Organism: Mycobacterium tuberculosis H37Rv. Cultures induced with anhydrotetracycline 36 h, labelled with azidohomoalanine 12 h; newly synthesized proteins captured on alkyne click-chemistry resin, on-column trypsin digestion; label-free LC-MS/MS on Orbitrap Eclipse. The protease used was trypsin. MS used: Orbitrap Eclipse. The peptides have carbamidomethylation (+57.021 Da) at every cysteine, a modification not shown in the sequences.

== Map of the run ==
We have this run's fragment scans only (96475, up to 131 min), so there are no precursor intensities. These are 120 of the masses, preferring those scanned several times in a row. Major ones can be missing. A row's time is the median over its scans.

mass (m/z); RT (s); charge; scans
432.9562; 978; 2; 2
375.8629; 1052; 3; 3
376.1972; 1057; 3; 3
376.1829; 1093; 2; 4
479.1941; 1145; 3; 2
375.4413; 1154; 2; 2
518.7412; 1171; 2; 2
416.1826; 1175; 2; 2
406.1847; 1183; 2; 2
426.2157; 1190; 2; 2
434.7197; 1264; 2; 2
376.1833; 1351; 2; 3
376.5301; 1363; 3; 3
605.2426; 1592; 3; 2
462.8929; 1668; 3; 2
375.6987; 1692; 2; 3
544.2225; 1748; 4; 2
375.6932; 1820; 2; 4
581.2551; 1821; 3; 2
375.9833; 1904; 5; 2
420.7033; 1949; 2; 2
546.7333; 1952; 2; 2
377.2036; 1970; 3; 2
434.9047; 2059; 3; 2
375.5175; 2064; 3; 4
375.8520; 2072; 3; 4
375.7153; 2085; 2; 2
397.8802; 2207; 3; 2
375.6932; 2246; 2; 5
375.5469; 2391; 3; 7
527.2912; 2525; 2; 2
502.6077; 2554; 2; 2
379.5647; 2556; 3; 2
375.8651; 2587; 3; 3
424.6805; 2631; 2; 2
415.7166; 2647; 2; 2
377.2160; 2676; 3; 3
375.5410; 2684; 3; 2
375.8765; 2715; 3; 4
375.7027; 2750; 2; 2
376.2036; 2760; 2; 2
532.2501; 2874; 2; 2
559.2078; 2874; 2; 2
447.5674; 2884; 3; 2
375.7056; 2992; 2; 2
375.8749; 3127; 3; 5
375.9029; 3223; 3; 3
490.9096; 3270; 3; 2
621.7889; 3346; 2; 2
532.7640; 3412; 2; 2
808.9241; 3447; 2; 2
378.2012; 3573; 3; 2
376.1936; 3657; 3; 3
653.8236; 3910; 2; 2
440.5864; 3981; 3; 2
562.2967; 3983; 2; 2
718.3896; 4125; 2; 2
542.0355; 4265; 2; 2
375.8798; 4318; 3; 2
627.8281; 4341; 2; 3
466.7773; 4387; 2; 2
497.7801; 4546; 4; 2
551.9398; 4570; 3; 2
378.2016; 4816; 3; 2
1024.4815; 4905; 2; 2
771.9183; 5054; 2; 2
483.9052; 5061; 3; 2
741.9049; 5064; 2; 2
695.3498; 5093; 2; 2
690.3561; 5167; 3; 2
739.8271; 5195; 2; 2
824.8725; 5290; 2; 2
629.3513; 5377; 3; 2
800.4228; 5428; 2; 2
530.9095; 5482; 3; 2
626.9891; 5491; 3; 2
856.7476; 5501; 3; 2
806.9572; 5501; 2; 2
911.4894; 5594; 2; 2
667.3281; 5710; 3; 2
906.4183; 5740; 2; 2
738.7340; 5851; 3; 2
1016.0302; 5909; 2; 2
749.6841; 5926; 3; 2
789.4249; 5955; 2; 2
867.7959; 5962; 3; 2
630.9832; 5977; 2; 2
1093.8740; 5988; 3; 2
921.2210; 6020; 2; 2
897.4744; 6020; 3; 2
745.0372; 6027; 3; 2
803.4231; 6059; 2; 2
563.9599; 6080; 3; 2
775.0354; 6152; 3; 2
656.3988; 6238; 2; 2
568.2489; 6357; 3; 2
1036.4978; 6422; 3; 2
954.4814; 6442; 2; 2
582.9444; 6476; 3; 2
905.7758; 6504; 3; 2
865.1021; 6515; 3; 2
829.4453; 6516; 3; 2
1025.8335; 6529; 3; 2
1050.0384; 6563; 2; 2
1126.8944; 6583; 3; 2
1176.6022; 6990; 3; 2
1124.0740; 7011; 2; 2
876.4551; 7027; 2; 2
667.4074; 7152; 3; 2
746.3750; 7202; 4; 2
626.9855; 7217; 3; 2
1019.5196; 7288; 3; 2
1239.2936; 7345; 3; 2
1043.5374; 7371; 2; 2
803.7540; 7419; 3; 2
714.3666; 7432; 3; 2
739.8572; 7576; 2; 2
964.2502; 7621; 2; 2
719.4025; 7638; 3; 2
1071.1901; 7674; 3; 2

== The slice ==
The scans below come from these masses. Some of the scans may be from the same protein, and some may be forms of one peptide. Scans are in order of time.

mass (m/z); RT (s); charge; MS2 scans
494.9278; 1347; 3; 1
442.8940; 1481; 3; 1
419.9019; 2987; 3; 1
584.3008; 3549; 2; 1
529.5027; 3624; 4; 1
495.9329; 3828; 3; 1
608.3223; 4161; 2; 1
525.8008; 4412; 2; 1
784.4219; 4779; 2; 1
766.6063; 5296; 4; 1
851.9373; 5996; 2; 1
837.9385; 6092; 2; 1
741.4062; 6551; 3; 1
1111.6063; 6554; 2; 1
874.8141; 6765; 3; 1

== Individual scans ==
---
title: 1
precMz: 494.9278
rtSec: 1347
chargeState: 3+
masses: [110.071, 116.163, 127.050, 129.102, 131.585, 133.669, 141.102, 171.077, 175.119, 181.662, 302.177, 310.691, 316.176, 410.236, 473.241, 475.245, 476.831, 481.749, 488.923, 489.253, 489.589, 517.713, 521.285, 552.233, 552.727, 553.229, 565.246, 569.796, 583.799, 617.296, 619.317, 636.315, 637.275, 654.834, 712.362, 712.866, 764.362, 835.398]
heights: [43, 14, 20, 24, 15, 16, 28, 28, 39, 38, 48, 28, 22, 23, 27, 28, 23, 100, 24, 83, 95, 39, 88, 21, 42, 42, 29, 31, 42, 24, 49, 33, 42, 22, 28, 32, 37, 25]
Top hit: RRPTHAQDGFAAR
ID confidence: confident
From: RNA helicase (rhlE, O05855)
Matched peaks: 110.07 -> imm(H), 175.12 -> y1+, 316.18 -> b5-NH3++, 473.24 -> b8-NH3++, 481.75 -> b8++, 488.92 -> parent-H2O+++, 489.25 -> parent-NH3+++, 489.59 -> parent-NH3+++ isotope, 521.29 -> y5+, 583.80 -> b10++, 619.32 -> b11++, 636.32 -> y6+, 654.83 -> b12++, 764.36 -> y7+, 835.40 -> y8+

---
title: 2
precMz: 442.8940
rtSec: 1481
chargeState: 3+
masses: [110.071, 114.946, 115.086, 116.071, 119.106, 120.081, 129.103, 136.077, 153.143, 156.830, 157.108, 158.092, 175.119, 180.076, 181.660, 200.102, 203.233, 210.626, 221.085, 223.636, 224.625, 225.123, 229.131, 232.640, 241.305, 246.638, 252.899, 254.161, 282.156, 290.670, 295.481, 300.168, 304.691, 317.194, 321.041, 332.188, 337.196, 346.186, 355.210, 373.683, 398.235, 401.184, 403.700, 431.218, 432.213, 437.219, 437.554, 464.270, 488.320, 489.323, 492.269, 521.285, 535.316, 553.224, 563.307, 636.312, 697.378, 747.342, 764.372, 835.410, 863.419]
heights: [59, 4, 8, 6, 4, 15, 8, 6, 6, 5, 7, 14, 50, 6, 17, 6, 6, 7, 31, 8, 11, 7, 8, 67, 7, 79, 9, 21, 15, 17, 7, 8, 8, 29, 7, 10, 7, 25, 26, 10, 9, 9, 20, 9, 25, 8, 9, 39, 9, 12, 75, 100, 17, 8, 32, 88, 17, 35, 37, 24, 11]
Relative to scan 1, this peptide measures about 156.10 Da lighter. Recurring here: scan 1's y1+, y5+, y6+, y7+ and y8+. Moved by the same mass, divided by the ion's charge: that scan's b8++ to 403.70 (b7++ here).
Top hit: RPTHAQDGFAAR
ID confidence: confident
From: RNA helicase (rhlE, O05855)
Matched peaks: 110.07 -> imm(H), 120.08 -> imm(F), 157.11 -> y1-H2O+, 158.09 -> y1-NH3+, 175.12 -> y1+, 200.10 -> internal AQ, 229.13 -> y2-NH3+, 246.64 -> b4++, 254.16 -> b2+, 282.16 -> b5++, 300.17 -> y3-NH3+, 317.19 -> y3+, 337.20 -> b3-H2O+, 346.19 -> b6++, 355.21 -> b3+, 373.68 -> y7-H2O++, 403.70 -> b7++, 432.21 -> b8++, 437.22 -> parent-NH3+++, 437.55 -> parent-NH3+++ isotope, 492.27 -> b4+, 521.29 -> y5+, 563.31 -> b5+, 636.31 -> y6+, 747.34 -> y7-NH3+, 764.37 -> y7+, 835.41 -> y8+, 863.42 -> b8+

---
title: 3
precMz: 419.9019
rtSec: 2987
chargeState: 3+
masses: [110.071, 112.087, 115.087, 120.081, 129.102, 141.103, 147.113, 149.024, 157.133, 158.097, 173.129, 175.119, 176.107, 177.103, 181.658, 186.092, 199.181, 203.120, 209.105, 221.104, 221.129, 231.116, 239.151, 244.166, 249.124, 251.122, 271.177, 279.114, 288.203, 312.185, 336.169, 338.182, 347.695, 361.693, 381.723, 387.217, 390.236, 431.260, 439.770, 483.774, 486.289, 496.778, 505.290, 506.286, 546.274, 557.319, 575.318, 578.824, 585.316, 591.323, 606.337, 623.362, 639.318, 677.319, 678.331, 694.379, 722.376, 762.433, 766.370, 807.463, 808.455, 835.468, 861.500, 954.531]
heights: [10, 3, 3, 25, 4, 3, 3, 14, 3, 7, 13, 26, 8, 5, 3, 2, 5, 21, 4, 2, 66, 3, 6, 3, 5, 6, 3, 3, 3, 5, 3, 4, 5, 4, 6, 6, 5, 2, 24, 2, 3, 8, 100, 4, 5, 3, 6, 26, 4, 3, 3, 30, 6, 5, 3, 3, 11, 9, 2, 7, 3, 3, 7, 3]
Top hit: TFMVRPTHIR
ID confidence: confident
From: RNA helicase (rhlE, O05855)
Matched peaks: 110.07 -> imm(H), 112.09 -> imm(R-NH3), 120.08 -> imm(F), 175.12 -> y1+, 221.13 -> a2+, 231.12 -> b2-H2O+, 249.12 -> b2+, 251.12 -> internal FM-CO, 271.18 -> y2-NH3+, 279.11 -> internal FM, 288.20 -> y2+, 312.19 -> y5++, 336.17 -> internal PTH, 381.72 -> y6-NH3++, 387.22 -> internal MVR, 390.24 -> y6++, 431.26 -> y7-NH3++, 439.77 -> y7++, 496.78 -> y8-NH3++, 505.29 -> y8++, 578.82 -> y9++, 606.34 -> y5-NH3+, 623.36 -> y5+, 762.43 -> y6-NH3+, 861.50 -> y7-NH3+

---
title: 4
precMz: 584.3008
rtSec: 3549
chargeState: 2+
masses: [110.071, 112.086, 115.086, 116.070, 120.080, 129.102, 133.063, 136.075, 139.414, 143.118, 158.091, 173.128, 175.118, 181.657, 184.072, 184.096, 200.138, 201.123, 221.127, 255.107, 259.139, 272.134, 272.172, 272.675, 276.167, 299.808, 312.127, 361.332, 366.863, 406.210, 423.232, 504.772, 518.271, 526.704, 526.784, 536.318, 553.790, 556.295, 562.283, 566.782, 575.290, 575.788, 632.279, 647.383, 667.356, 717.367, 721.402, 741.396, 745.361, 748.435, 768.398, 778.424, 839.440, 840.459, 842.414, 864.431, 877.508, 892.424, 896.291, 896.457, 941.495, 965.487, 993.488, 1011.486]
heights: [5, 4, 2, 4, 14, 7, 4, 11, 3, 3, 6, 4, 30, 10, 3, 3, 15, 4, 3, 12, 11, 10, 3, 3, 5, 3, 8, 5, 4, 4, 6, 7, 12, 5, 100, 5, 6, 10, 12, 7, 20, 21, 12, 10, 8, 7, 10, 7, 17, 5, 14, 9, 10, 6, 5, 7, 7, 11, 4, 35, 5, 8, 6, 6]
Top hit: DRGATMIFTR
ID confidence: confident
From: RNA helicase (rhlE, O05855)
Matched peaks: 112.09 -> imm(R-NH3), 120.08 -> imm(F), 158.09 -> y1-NH3+, 175.12 -> y1+, 255.11 -> b2-NH3+, 259.14 -> y2-NH3+, 272.13 -> b2+, 276.17 -> y2+, 312.13 -> b3-NH3+, 406.21 -> y3-NH3+, 423.23 -> y3+, 518.27 -> y9-NH3++, 526.78 -> y9++, 536.32 -> y4+, 575.29 -> parent-H2O++, 575.79 -> parent-NH3++, 632.28 -> b6+, 667.36 -> y5+, 717.37 -> a7+, 745.36 -> b7+, 768.40 -> y6+, 839.44 -> y7+, 864.43 -> a8+, 892.42 -> b8+, 896.46 -> y8+, 965.49 -> a9+, 993.49 -> b9+

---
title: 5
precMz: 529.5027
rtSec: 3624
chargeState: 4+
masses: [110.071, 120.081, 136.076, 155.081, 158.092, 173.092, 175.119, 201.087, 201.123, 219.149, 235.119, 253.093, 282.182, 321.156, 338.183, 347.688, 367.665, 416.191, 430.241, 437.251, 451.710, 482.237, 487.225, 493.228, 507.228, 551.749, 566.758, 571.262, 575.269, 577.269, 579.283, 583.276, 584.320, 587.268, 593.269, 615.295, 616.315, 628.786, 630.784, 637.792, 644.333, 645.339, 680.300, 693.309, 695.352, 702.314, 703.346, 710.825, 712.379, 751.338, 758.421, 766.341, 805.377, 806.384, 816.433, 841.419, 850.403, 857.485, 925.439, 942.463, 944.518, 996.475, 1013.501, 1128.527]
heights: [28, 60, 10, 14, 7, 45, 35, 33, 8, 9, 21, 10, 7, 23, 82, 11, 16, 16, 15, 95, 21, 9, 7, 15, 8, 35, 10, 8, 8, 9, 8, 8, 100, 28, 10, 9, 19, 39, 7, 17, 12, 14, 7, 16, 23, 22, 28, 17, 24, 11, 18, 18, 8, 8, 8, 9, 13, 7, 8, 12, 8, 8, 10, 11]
Top hit: AEAPHSSAVHDATEQFVYR
ID confidence: confident
From: RNA helicase (rhlE, O05855)
Matched peaks: 110.07 -> imm(H), 120.08 -> imm(F), 136.08 -> imm(Y), 158.09 -> y1-NH3+, 173.09 -> a2+, 175.12 -> y1+, 201.09 -> b2+, 235.12 -> internal PH, 253.09 -> internal HD, 321.16 -> y2-NH3+, 338.18 -> y2+, 437.25 -> y3+, 551.75 -> b11++, 584.32 -> y4+, 587.27 -> b12++, 593.27 -> b6+, 615.30 -> y16+++, 628.79 -> b13-H2O++, 637.79 -> b13++, 680.30 -> b7+, 693.31 -> b14-H2O++, 695.35 -> y5-NH3+, 702.31 -> b14++, 712.38 -> y5+, 751.34 -> b8+, 766.34 -> b15++, 805.38 -> y14++, 841.42 -> y6+, 850.40 -> b9+, 925.44 -> y7-NH3+, 942.46 -> y7+, 996.48 -> y8-NH3+, 1013.50 -> y8+, 1128.53 -> y9+

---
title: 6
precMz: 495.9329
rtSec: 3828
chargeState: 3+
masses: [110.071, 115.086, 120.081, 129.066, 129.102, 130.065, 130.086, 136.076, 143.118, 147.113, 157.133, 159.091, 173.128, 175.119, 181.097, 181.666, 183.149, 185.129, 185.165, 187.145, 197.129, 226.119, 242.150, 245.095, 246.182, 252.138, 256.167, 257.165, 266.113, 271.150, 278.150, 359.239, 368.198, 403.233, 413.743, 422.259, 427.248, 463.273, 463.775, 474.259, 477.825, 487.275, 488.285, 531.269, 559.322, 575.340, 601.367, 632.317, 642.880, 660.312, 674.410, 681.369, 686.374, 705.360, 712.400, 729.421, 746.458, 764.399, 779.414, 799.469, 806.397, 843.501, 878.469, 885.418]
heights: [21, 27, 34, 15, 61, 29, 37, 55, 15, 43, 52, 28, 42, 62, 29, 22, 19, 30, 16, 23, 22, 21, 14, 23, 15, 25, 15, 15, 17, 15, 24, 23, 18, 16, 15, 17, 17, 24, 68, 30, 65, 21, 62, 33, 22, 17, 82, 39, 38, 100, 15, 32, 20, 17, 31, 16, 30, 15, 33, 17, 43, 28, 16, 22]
Top hit: GGRPYEPQIEALR
ID confidence: confident
From: RNA helicase (rhlE, O05855)
Matched peaks: 136.08 -> imm(Y), 175.12 -> y1+, 271.15 -> b3+, 359.24 -> y3+, 368.20 -> b4+, 413.74 -> y7++, 488.29 -> y4+, 531.27 -> b5+, 601.37 -> y5+, 632.32 -> a6+, 660.31 -> b6+, 686.37 -> y11++, 712.40 -> y6-NH3+, 729.42 -> y6+, 885.42 -> b8+

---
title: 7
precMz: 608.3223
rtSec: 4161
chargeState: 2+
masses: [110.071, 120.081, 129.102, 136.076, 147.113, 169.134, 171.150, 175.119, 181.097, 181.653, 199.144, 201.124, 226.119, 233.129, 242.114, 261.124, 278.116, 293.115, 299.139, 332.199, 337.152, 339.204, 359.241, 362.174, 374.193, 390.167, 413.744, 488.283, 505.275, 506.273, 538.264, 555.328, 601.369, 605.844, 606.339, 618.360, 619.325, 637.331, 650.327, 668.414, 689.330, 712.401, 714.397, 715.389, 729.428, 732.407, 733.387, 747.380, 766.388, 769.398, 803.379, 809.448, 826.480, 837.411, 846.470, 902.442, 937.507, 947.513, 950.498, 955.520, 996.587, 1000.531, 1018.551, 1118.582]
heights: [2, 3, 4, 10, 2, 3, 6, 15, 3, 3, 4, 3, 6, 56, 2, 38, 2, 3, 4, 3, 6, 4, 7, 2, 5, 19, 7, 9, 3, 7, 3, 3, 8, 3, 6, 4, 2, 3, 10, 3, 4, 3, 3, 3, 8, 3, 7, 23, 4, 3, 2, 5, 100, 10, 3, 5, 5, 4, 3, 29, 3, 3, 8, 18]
Relative to scan 6, the neutral mass is about 270.15 Da lighter. Recurring here: that scan's y1+, y3+, y4+, y5+, y6+ and y7++. Moved by the same mass: scan 6's b5+ to 261.12 (b2+ here), b6+ to 390.17 (b3+ here).
Top hit: PYEPQIEALR
ID confidence: confident
From: RNA helicase (rhlE, O05855)
Matched peaks: 136.08 -> imm(Y), 175.12 -> y1+, 226.12 -> internal PQ, 233.13 -> a2+, 261.12 -> b2+, 293.12 -> internal YE, 339.20 -> internal PQI, 359.24 -> y3+, 362.17 -> a3+, 390.17 -> b3+, 413.74 -> y7++, 488.28 -> y4+, 601.37 -> y5+, 712.40 -> y6-NH3+, 729.43 -> y6+, 809.45 -> y7-NH3+, 826.48 -> y7+, 937.51 -> y8-H2O+, 955.52 -> y8+, 1118.58 -> y9+

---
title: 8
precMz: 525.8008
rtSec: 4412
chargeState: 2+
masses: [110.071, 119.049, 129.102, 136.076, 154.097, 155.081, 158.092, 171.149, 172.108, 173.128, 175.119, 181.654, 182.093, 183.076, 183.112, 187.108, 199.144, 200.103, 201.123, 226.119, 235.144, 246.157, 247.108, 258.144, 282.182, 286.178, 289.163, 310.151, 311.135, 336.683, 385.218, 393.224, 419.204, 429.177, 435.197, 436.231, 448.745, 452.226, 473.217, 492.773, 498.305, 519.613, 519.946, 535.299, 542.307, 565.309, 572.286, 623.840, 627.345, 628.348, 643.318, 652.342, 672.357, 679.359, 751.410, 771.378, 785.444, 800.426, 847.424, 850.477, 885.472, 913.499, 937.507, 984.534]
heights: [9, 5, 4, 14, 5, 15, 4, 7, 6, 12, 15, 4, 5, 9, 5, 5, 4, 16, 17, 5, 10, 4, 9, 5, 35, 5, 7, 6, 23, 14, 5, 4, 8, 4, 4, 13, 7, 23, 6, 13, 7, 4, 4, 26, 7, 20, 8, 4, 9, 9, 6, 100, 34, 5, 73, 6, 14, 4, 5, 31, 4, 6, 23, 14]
Top hit: LSVVSIYGGR
ID confidence: confident
From: RNA helicase (rhlE, O05855)
Matched peaks: 136.08 -> imm(Y), 158.09 -> y1-NH3+, 171.15 -> internal VV-CO, 173.13 -> a2+, 175.12 -> y1+, 183.11 -> b2-H2O+, 187.11 -> internal SV, 199.14 -> internal VV, 201.12 -> b2+, 282.18 -> b3-H2O+, 286.18 -> internal SVV, 289.16 -> y3+, 435.20 -> y4-NH3+, 452.23 -> y4+, 565.31 -> y5+, 652.34 -> y6+, 751.41 -> y7+, 850.48 -> y8+, 937.51 -> y9+

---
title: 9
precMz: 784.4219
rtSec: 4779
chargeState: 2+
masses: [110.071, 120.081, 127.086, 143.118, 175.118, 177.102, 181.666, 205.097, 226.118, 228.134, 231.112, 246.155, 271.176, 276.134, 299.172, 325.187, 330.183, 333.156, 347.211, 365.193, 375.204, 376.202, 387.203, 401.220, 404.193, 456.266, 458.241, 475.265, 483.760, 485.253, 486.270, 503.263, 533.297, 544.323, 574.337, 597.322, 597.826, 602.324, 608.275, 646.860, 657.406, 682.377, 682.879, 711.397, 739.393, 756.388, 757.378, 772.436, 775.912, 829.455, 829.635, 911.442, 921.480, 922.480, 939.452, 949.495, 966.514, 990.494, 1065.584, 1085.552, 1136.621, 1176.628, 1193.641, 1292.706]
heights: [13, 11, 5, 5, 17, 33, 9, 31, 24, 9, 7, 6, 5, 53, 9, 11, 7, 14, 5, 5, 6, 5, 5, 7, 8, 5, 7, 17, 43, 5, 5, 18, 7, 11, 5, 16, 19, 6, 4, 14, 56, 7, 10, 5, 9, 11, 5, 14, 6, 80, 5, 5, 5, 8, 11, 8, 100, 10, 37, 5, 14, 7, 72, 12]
Top hit: GFAVGAVHGDLGQLAR
ID confidence: confident
From: RNA helicase (rhlE, O05855)
Matched peaks: 110.07 -> imm(H), 120.08 -> imm(F), 175.12 -> y1+, 177.10 -> a2+, 205.10 -> b2+, 228.13 -> internal AVG, 246.16 -> y2+, 276.13 -> b3+, 299.17 -> internal LGQ, 347.21 -> a4+, 365.19 -> internal GAVH, 375.20 -> b4+, 475.27 -> a6+, 483.76 -> y9++, 485.25 -> b6-H2O+, 503.26 -> b6+, 533.30 -> y10++, 544.32 -> y5+, 574.34 -> a7+, 597.32 -> y12++, 597.83 -> y12++ isotope, 602.32 -> b7+, 646.86 -> y13++, 657.41 -> y6+, 682.38 -> y14++, 682.88 -> y14++ isotope, 711.40 -> a8+, 739.39 -> b8+, 772.44 -> y7+, 775.91 -> parent-NH3++, 829.46 -> y8+, 911.44 -> b10+, 949.50 -> y9-NH3+, 966.51 -> y9+, 1065.58 -> y10+, 1136.62 -> y11+, 1176.63 -> y12-NH3+, 1193.64 -> y12+, 1292.71 -> y13+

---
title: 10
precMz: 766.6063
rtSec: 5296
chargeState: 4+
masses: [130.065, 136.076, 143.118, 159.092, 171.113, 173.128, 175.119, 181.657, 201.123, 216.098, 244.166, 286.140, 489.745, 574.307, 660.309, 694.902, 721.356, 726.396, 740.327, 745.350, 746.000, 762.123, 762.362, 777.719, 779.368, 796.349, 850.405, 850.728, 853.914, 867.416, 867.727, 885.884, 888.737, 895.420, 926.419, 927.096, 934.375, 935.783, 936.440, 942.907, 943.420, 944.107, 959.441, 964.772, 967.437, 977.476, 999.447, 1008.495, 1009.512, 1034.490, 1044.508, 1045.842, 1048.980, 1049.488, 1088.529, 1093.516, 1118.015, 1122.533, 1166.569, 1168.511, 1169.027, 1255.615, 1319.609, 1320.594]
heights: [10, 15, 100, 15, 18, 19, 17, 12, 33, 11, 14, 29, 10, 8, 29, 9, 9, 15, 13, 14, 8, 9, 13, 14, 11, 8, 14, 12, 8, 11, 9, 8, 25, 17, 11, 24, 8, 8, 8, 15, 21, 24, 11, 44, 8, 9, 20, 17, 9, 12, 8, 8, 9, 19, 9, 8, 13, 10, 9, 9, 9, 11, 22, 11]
Top hit: GIDIDDVTHVINYQCPEDEKM[+15.9949]YVHR selected as M+1
ID confidence: confident
From: RNA helicase (rhlE, O05855)
Matched peaks: 136.08 -> imm(Y), 143.12 -> a2+, 171.11 -> b2+, 173.13 -> internal VT-CO, 175.12 -> y1+, 201.12 -> internal VT, 286.14 -> b3+, 489.75 -> y7++, 574.31 -> y4+, 660.31 -> y10++, 721.36 -> y5+, 740.33 -> y11++, 745.35 -> y17+++, 850.41 -> y20+++, 885.88 -> y13++, 888.74 -> y21+++, 926.42 -> y22+++, 942.91 -> y14++, 964.77 -> y23+++, 999.45 -> y15++, 1048.98 -> y16++, 1049.49 -> y16++ isotope, 1093.52 -> y8+, 1255.62 -> y10-CH4SO+, 1319.61 -> y10+

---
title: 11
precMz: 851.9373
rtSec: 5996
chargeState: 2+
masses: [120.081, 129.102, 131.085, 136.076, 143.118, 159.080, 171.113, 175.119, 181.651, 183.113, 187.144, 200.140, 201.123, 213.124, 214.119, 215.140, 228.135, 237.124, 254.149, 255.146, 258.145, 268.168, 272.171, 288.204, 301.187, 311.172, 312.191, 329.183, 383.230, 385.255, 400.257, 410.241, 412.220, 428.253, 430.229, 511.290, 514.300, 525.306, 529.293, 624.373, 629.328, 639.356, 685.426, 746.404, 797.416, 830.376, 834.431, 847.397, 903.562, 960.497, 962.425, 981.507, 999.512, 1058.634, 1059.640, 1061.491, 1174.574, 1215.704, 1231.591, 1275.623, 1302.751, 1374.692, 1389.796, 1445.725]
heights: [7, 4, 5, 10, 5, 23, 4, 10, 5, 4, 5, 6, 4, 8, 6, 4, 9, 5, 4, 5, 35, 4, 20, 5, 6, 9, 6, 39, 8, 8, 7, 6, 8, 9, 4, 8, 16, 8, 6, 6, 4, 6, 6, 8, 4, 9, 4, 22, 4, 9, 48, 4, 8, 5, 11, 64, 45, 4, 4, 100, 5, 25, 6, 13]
Top hit: TGVAVTLVDW[+31.9898]DELPR
ID confidence: probable
From: RNA helicase (rhlE, O05855)
Matched peaks: 143.12 -> internal VA-CO, 159.08 -> b2+, 171.11 -> internal VA, 175.12 -> y1+, 183.11 -> internal VT-H2O, 187.14 -> internal TL-CO, 201.12 -> internal VT, 215.14 -> internal TL, 228.14 -> internal GVA, 255.15 -> y2-NH3+, 258.15 -> b3+, 272.17 -> y2+, 301.19 -> a4+, 311.17 -> b4-H2O+, 329.18 -> b4+, 385.26 -> y3+, 400.26 -> a5+, 410.24 -> b5-H2O+, 428.25 -> b5+, 511.29 -> b6-H2O+, 514.30 -> y4+, 529.29 -> b6+, 624.37 -> b7-H2O+, 629.33 -> y5+, 830.38 -> y6-NH3+, 847.40 -> y6+, 962.43 -> y7+, 1061.49 -> y8+, 1174.57 -> y9+, 1275.62 -> y10+, 1374.69 -> y11+, 1445.73 -> y12+

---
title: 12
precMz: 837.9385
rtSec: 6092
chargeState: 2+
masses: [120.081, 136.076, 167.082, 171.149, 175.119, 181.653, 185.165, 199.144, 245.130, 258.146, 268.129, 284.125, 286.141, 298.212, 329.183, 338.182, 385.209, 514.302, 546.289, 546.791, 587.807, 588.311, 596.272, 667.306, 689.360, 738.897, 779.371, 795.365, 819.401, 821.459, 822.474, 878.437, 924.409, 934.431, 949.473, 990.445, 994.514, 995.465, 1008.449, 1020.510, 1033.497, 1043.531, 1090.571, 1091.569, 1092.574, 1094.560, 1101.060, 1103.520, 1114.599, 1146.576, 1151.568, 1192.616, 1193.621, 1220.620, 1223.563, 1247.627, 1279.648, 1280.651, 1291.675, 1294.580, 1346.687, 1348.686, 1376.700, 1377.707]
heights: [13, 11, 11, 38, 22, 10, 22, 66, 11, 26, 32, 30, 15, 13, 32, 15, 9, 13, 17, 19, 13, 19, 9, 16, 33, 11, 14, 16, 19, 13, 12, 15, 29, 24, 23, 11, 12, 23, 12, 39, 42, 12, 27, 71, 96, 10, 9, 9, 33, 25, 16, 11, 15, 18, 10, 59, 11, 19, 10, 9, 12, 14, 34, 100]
Against scan 11, this peptide measures about 28.00 Da lighter. The peaks in common include scan 11's b3+, b4+, y1+ and y4+. Shifted by that mass: scan 11's y6+ to 819.40, y7+ to 934.43, y8+ to 1033.50, y9+ to 1146.58, y10+ to 1247.63.
Top hit: TGVAVTLVDW[+3.9949]DELPR
ID confidence: probable
From: RNA helicase (rhlE, O05855)
Matched peaks: 175.12 -> y1+, 258.15 -> b3+, 329.18 -> b4+, 514.30 -> y4+, 819.40 -> y6+, 934.43 -> y7+, 1033.50 -> y8+, 1146.58 -> y9+, 1247.63 -> y10+, 1346.69 -> y11+

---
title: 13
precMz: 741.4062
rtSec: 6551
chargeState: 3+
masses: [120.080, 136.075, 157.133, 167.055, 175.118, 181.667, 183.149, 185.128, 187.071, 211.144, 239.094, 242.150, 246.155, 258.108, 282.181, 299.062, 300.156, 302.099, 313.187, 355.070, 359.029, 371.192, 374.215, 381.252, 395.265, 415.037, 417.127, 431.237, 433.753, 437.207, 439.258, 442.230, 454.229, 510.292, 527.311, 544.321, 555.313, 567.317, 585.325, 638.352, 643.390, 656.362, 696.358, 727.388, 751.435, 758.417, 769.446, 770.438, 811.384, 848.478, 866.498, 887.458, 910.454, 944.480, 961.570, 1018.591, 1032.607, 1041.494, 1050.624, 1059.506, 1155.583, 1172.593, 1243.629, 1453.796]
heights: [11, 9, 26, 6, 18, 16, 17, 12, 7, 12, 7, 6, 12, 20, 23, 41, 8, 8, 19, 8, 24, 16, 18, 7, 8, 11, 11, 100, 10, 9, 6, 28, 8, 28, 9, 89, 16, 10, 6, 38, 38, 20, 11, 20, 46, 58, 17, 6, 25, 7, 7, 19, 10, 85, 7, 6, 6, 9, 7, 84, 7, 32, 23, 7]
Top hit: AIQELTLPLALDGEDVIGQAR
ID confidence: confident
From: RNA helicase (rhlE, O05855)
Matched peaks: 157.13 -> a2+, 175.12 -> y1+, 183.15 -> internal LP-CO, 185.13 -> b2+, 187.07 -> internal GE, 211.14 -> internal LP, 242.15 -> internal IQ, 246.16 -> y2+, 258.11 -> internal QE, 282.18 -> internal PLA, 300.16 -> internal ALD, 302.10 -> internal DGE, 313.19 -> b3+, 371.19 -> internal IQE, 374.22 -> y3+, 395.27 -> internal LPLA, 417.13 -> internal DGED, 431.24 -> y4+, 442.23 -> b4+, 510.29 -> internal PLALD, 544.32 -> y5+, 555.31 -> b5+, 567.32 -> internal PLALDG, 638.35 -> b6-H2O+, 643.39 -> y6+, 656.36 -> b6+, 727.39 -> y14++, 751.44 -> b7-H2O+, 758.42 -> y7+, 769.45 -> b7+, 866.50 -> b8+, 887.46 -> y8+, 944.48 -> y9+, 961.57 -> b9-H2O+, 1032.61 -> b10-H2O+, 1041.49 -> y10-H2O+, 1050.62 -> b10+, 1059.51 -> y10+, 1172.59 -> y11+, 1243.63 -> y12+

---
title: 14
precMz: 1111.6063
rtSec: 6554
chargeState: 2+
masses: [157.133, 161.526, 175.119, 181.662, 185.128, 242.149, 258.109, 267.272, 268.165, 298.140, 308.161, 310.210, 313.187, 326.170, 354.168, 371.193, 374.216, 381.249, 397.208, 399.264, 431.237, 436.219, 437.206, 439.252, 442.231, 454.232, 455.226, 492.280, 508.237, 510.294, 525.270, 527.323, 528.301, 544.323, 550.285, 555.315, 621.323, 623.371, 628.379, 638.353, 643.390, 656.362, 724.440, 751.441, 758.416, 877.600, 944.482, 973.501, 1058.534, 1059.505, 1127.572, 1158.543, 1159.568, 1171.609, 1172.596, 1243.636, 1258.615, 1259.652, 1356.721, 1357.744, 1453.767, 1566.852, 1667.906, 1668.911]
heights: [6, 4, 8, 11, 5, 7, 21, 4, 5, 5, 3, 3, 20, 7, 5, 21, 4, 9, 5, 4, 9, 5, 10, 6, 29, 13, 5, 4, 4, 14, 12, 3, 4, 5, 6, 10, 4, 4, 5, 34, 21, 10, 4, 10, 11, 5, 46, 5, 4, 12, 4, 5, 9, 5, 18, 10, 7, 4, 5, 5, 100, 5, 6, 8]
Same neutral mass as scan 13, in a different charge state and at about the same time. The peaks in common include scan 13's y4+, y5+, y6+, y7+, y9+, y10+, y11+ and y12+.
Top hit: AIQELTLPLALDGEDVIGQAR
ID confidence: confident
From: RNA helicase (rhlE, O05855)
Matched peaks: 157.13 -> a2+, 175.12 -> y1+, 185.13 -> b2+, 242.15 -> internal IQ, 258.11 -> internal QE, 313.19 -> b3+, 371.19 -> internal IQE, 374.22 -> y3+, 431.24 -> y4+, 442.23 -> b4+, 510.29 -> internal PLALD, 527.32 -> a5+, 544.32 -> y5+, 555.32 -> b5+, 638.35 -> b6-H2O+, 643.39 -> y6+, 656.36 -> b6+, 751.44 -> b7-H2O+, 758.42 -> y7+, 944.48 -> y9+, 1059.51 -> y10+, 1172.60 -> y11+, 1243.64 -> y12+, 1356.72 -> y13+, 1453.77 -> y14+, 1566.85 -> y15+, 1667.91 -> y16+, 1668.91 -> y16+ isotope

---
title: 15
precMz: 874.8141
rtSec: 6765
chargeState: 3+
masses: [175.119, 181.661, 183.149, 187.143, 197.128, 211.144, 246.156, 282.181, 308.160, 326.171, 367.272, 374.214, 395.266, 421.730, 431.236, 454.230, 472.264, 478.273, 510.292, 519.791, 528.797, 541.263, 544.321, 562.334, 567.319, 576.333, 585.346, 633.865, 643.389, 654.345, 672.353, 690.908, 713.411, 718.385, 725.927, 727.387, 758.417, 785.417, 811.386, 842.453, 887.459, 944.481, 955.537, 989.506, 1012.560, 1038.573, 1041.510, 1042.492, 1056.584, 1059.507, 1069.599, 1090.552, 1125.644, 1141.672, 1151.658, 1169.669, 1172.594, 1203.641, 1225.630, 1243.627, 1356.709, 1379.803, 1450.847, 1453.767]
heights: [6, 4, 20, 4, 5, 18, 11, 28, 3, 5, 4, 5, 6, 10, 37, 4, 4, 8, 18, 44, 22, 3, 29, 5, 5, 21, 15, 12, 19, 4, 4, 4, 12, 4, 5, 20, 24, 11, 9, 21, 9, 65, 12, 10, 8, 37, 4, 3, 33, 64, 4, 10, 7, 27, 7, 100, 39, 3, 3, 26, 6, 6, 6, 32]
Relative to scan 14, the neutral mass is about 400.22 Da heavier. Recurring here: scan 14's y6+, y7+, y9+, y10+, y11+, y12+, y13+ and y14+. Moved by the same mass: scan 14's b2+ to 585.35 (b5+ here), b3+ to 713.41 (b6+ here), b4+ to 842.45 (b7+ here), b5+ to 955.54 (b8+ here), b6+ to 1056.58 (b9+ here).
Top hit: RPFAIQELTLPLALDGEDVIGQAR
ID confidence: confident
From: RNA helicase (rhlE, O05855)
Matched peaks: 175.12 -> y1+, 183.15 -> internal LP-CO, 211.14 -> internal LP, 246.16 -> y2+, 282.18 -> internal PLA, 374.21 -> y3+, 395.27 -> internal LPLA, 421.73 -> b7++, 431.24 -> y4+, 472.26 -> b4+, 478.27 -> b8++, 510.29 -> internal PLALD, 519.79 -> b9-H2O++, 528.80 -> b9++, 544.32 -> y5+, 567.32 -> internal PLALDG, 576.33 -> b10-H2O++, 585.35 -> b5+, 633.87 -> b11++, 643.39 -> y6+, 713.41 -> b6+, 718.39 -> y14-H2O++, 725.93 -> b13++, 727.39 -> y14++, 758.42 -> y7+, 842.45 -> b7+, 887.46 -> y8+, 944.48 -> y9+, 955.54 -> b8+, 1038.57 -> b9-H2O+, 1056.58 -> b9+, 1059.51 -> y10+, 1141.67 -> a10+, 1151.66 -> b10-H2O+, 1169.67 -> b10+, 1172.59 -> y11+, 1243.63 -> y12+, 1356.71 -> y13+, 1379.80 -> b12+, 1450.85 -> b13+, 1453.77 -> y14+
Likely also present: TIADTGIPVTPVEQLTGFPEVLDGR [z=3] - 672.35 -> b7+, 785.42 -> y7+, 989.51 -> y9+, 1090.55 -> y10+, 1203.64 -> y11+

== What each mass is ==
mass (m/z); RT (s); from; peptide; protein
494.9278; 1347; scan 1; RRPTHAQDGFAAR; rhlE
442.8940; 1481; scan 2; RPTHAQDGFAAR; rhlE
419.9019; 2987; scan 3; TFMVRPTHIR; rhlE
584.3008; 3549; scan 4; DRGATMIFTR; rhlE
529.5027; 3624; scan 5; AEAPHSSAVHDATEQFVYR; rhlE
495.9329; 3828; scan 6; GGRPYEPQIEALR; rhlE
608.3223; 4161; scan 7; PYEPQIEALR; rhlE
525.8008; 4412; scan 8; LSVVSIYGGR; rhlE
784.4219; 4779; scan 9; GFAVGAVHGDLGQLAR; rhlE
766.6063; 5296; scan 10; GIDIDDVTHVINYQCPEDEKM[+15.9949]YVHR selected as M+1; rhlE
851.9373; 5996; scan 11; TGVAVTLVDW[+31.9898]DELPR; rhlE
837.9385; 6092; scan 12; TGVAVTLVDW[+3.9949]DELPR; rhlE
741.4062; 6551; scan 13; AIQELTLPLALDGEDVIGQAR; rhlE
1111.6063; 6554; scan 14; AIQELTLPLALDGEDVIGQAR; rhlE
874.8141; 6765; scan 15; RPFAIQELTLPLALDGEDVIGQAR; rhlE

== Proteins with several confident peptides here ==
- Scans 1, 2, 3, 4, 5, 6, 7, 8, 9, 10, 11, 12, 13, 14 and 15: 13 peptides of RNA helicase (rhlE, O05855). These scans cover residues 32-55, 127-146, 223-251, 269-278, 294-309, 333-357, 367-381 and 513-525 of its 527 residues.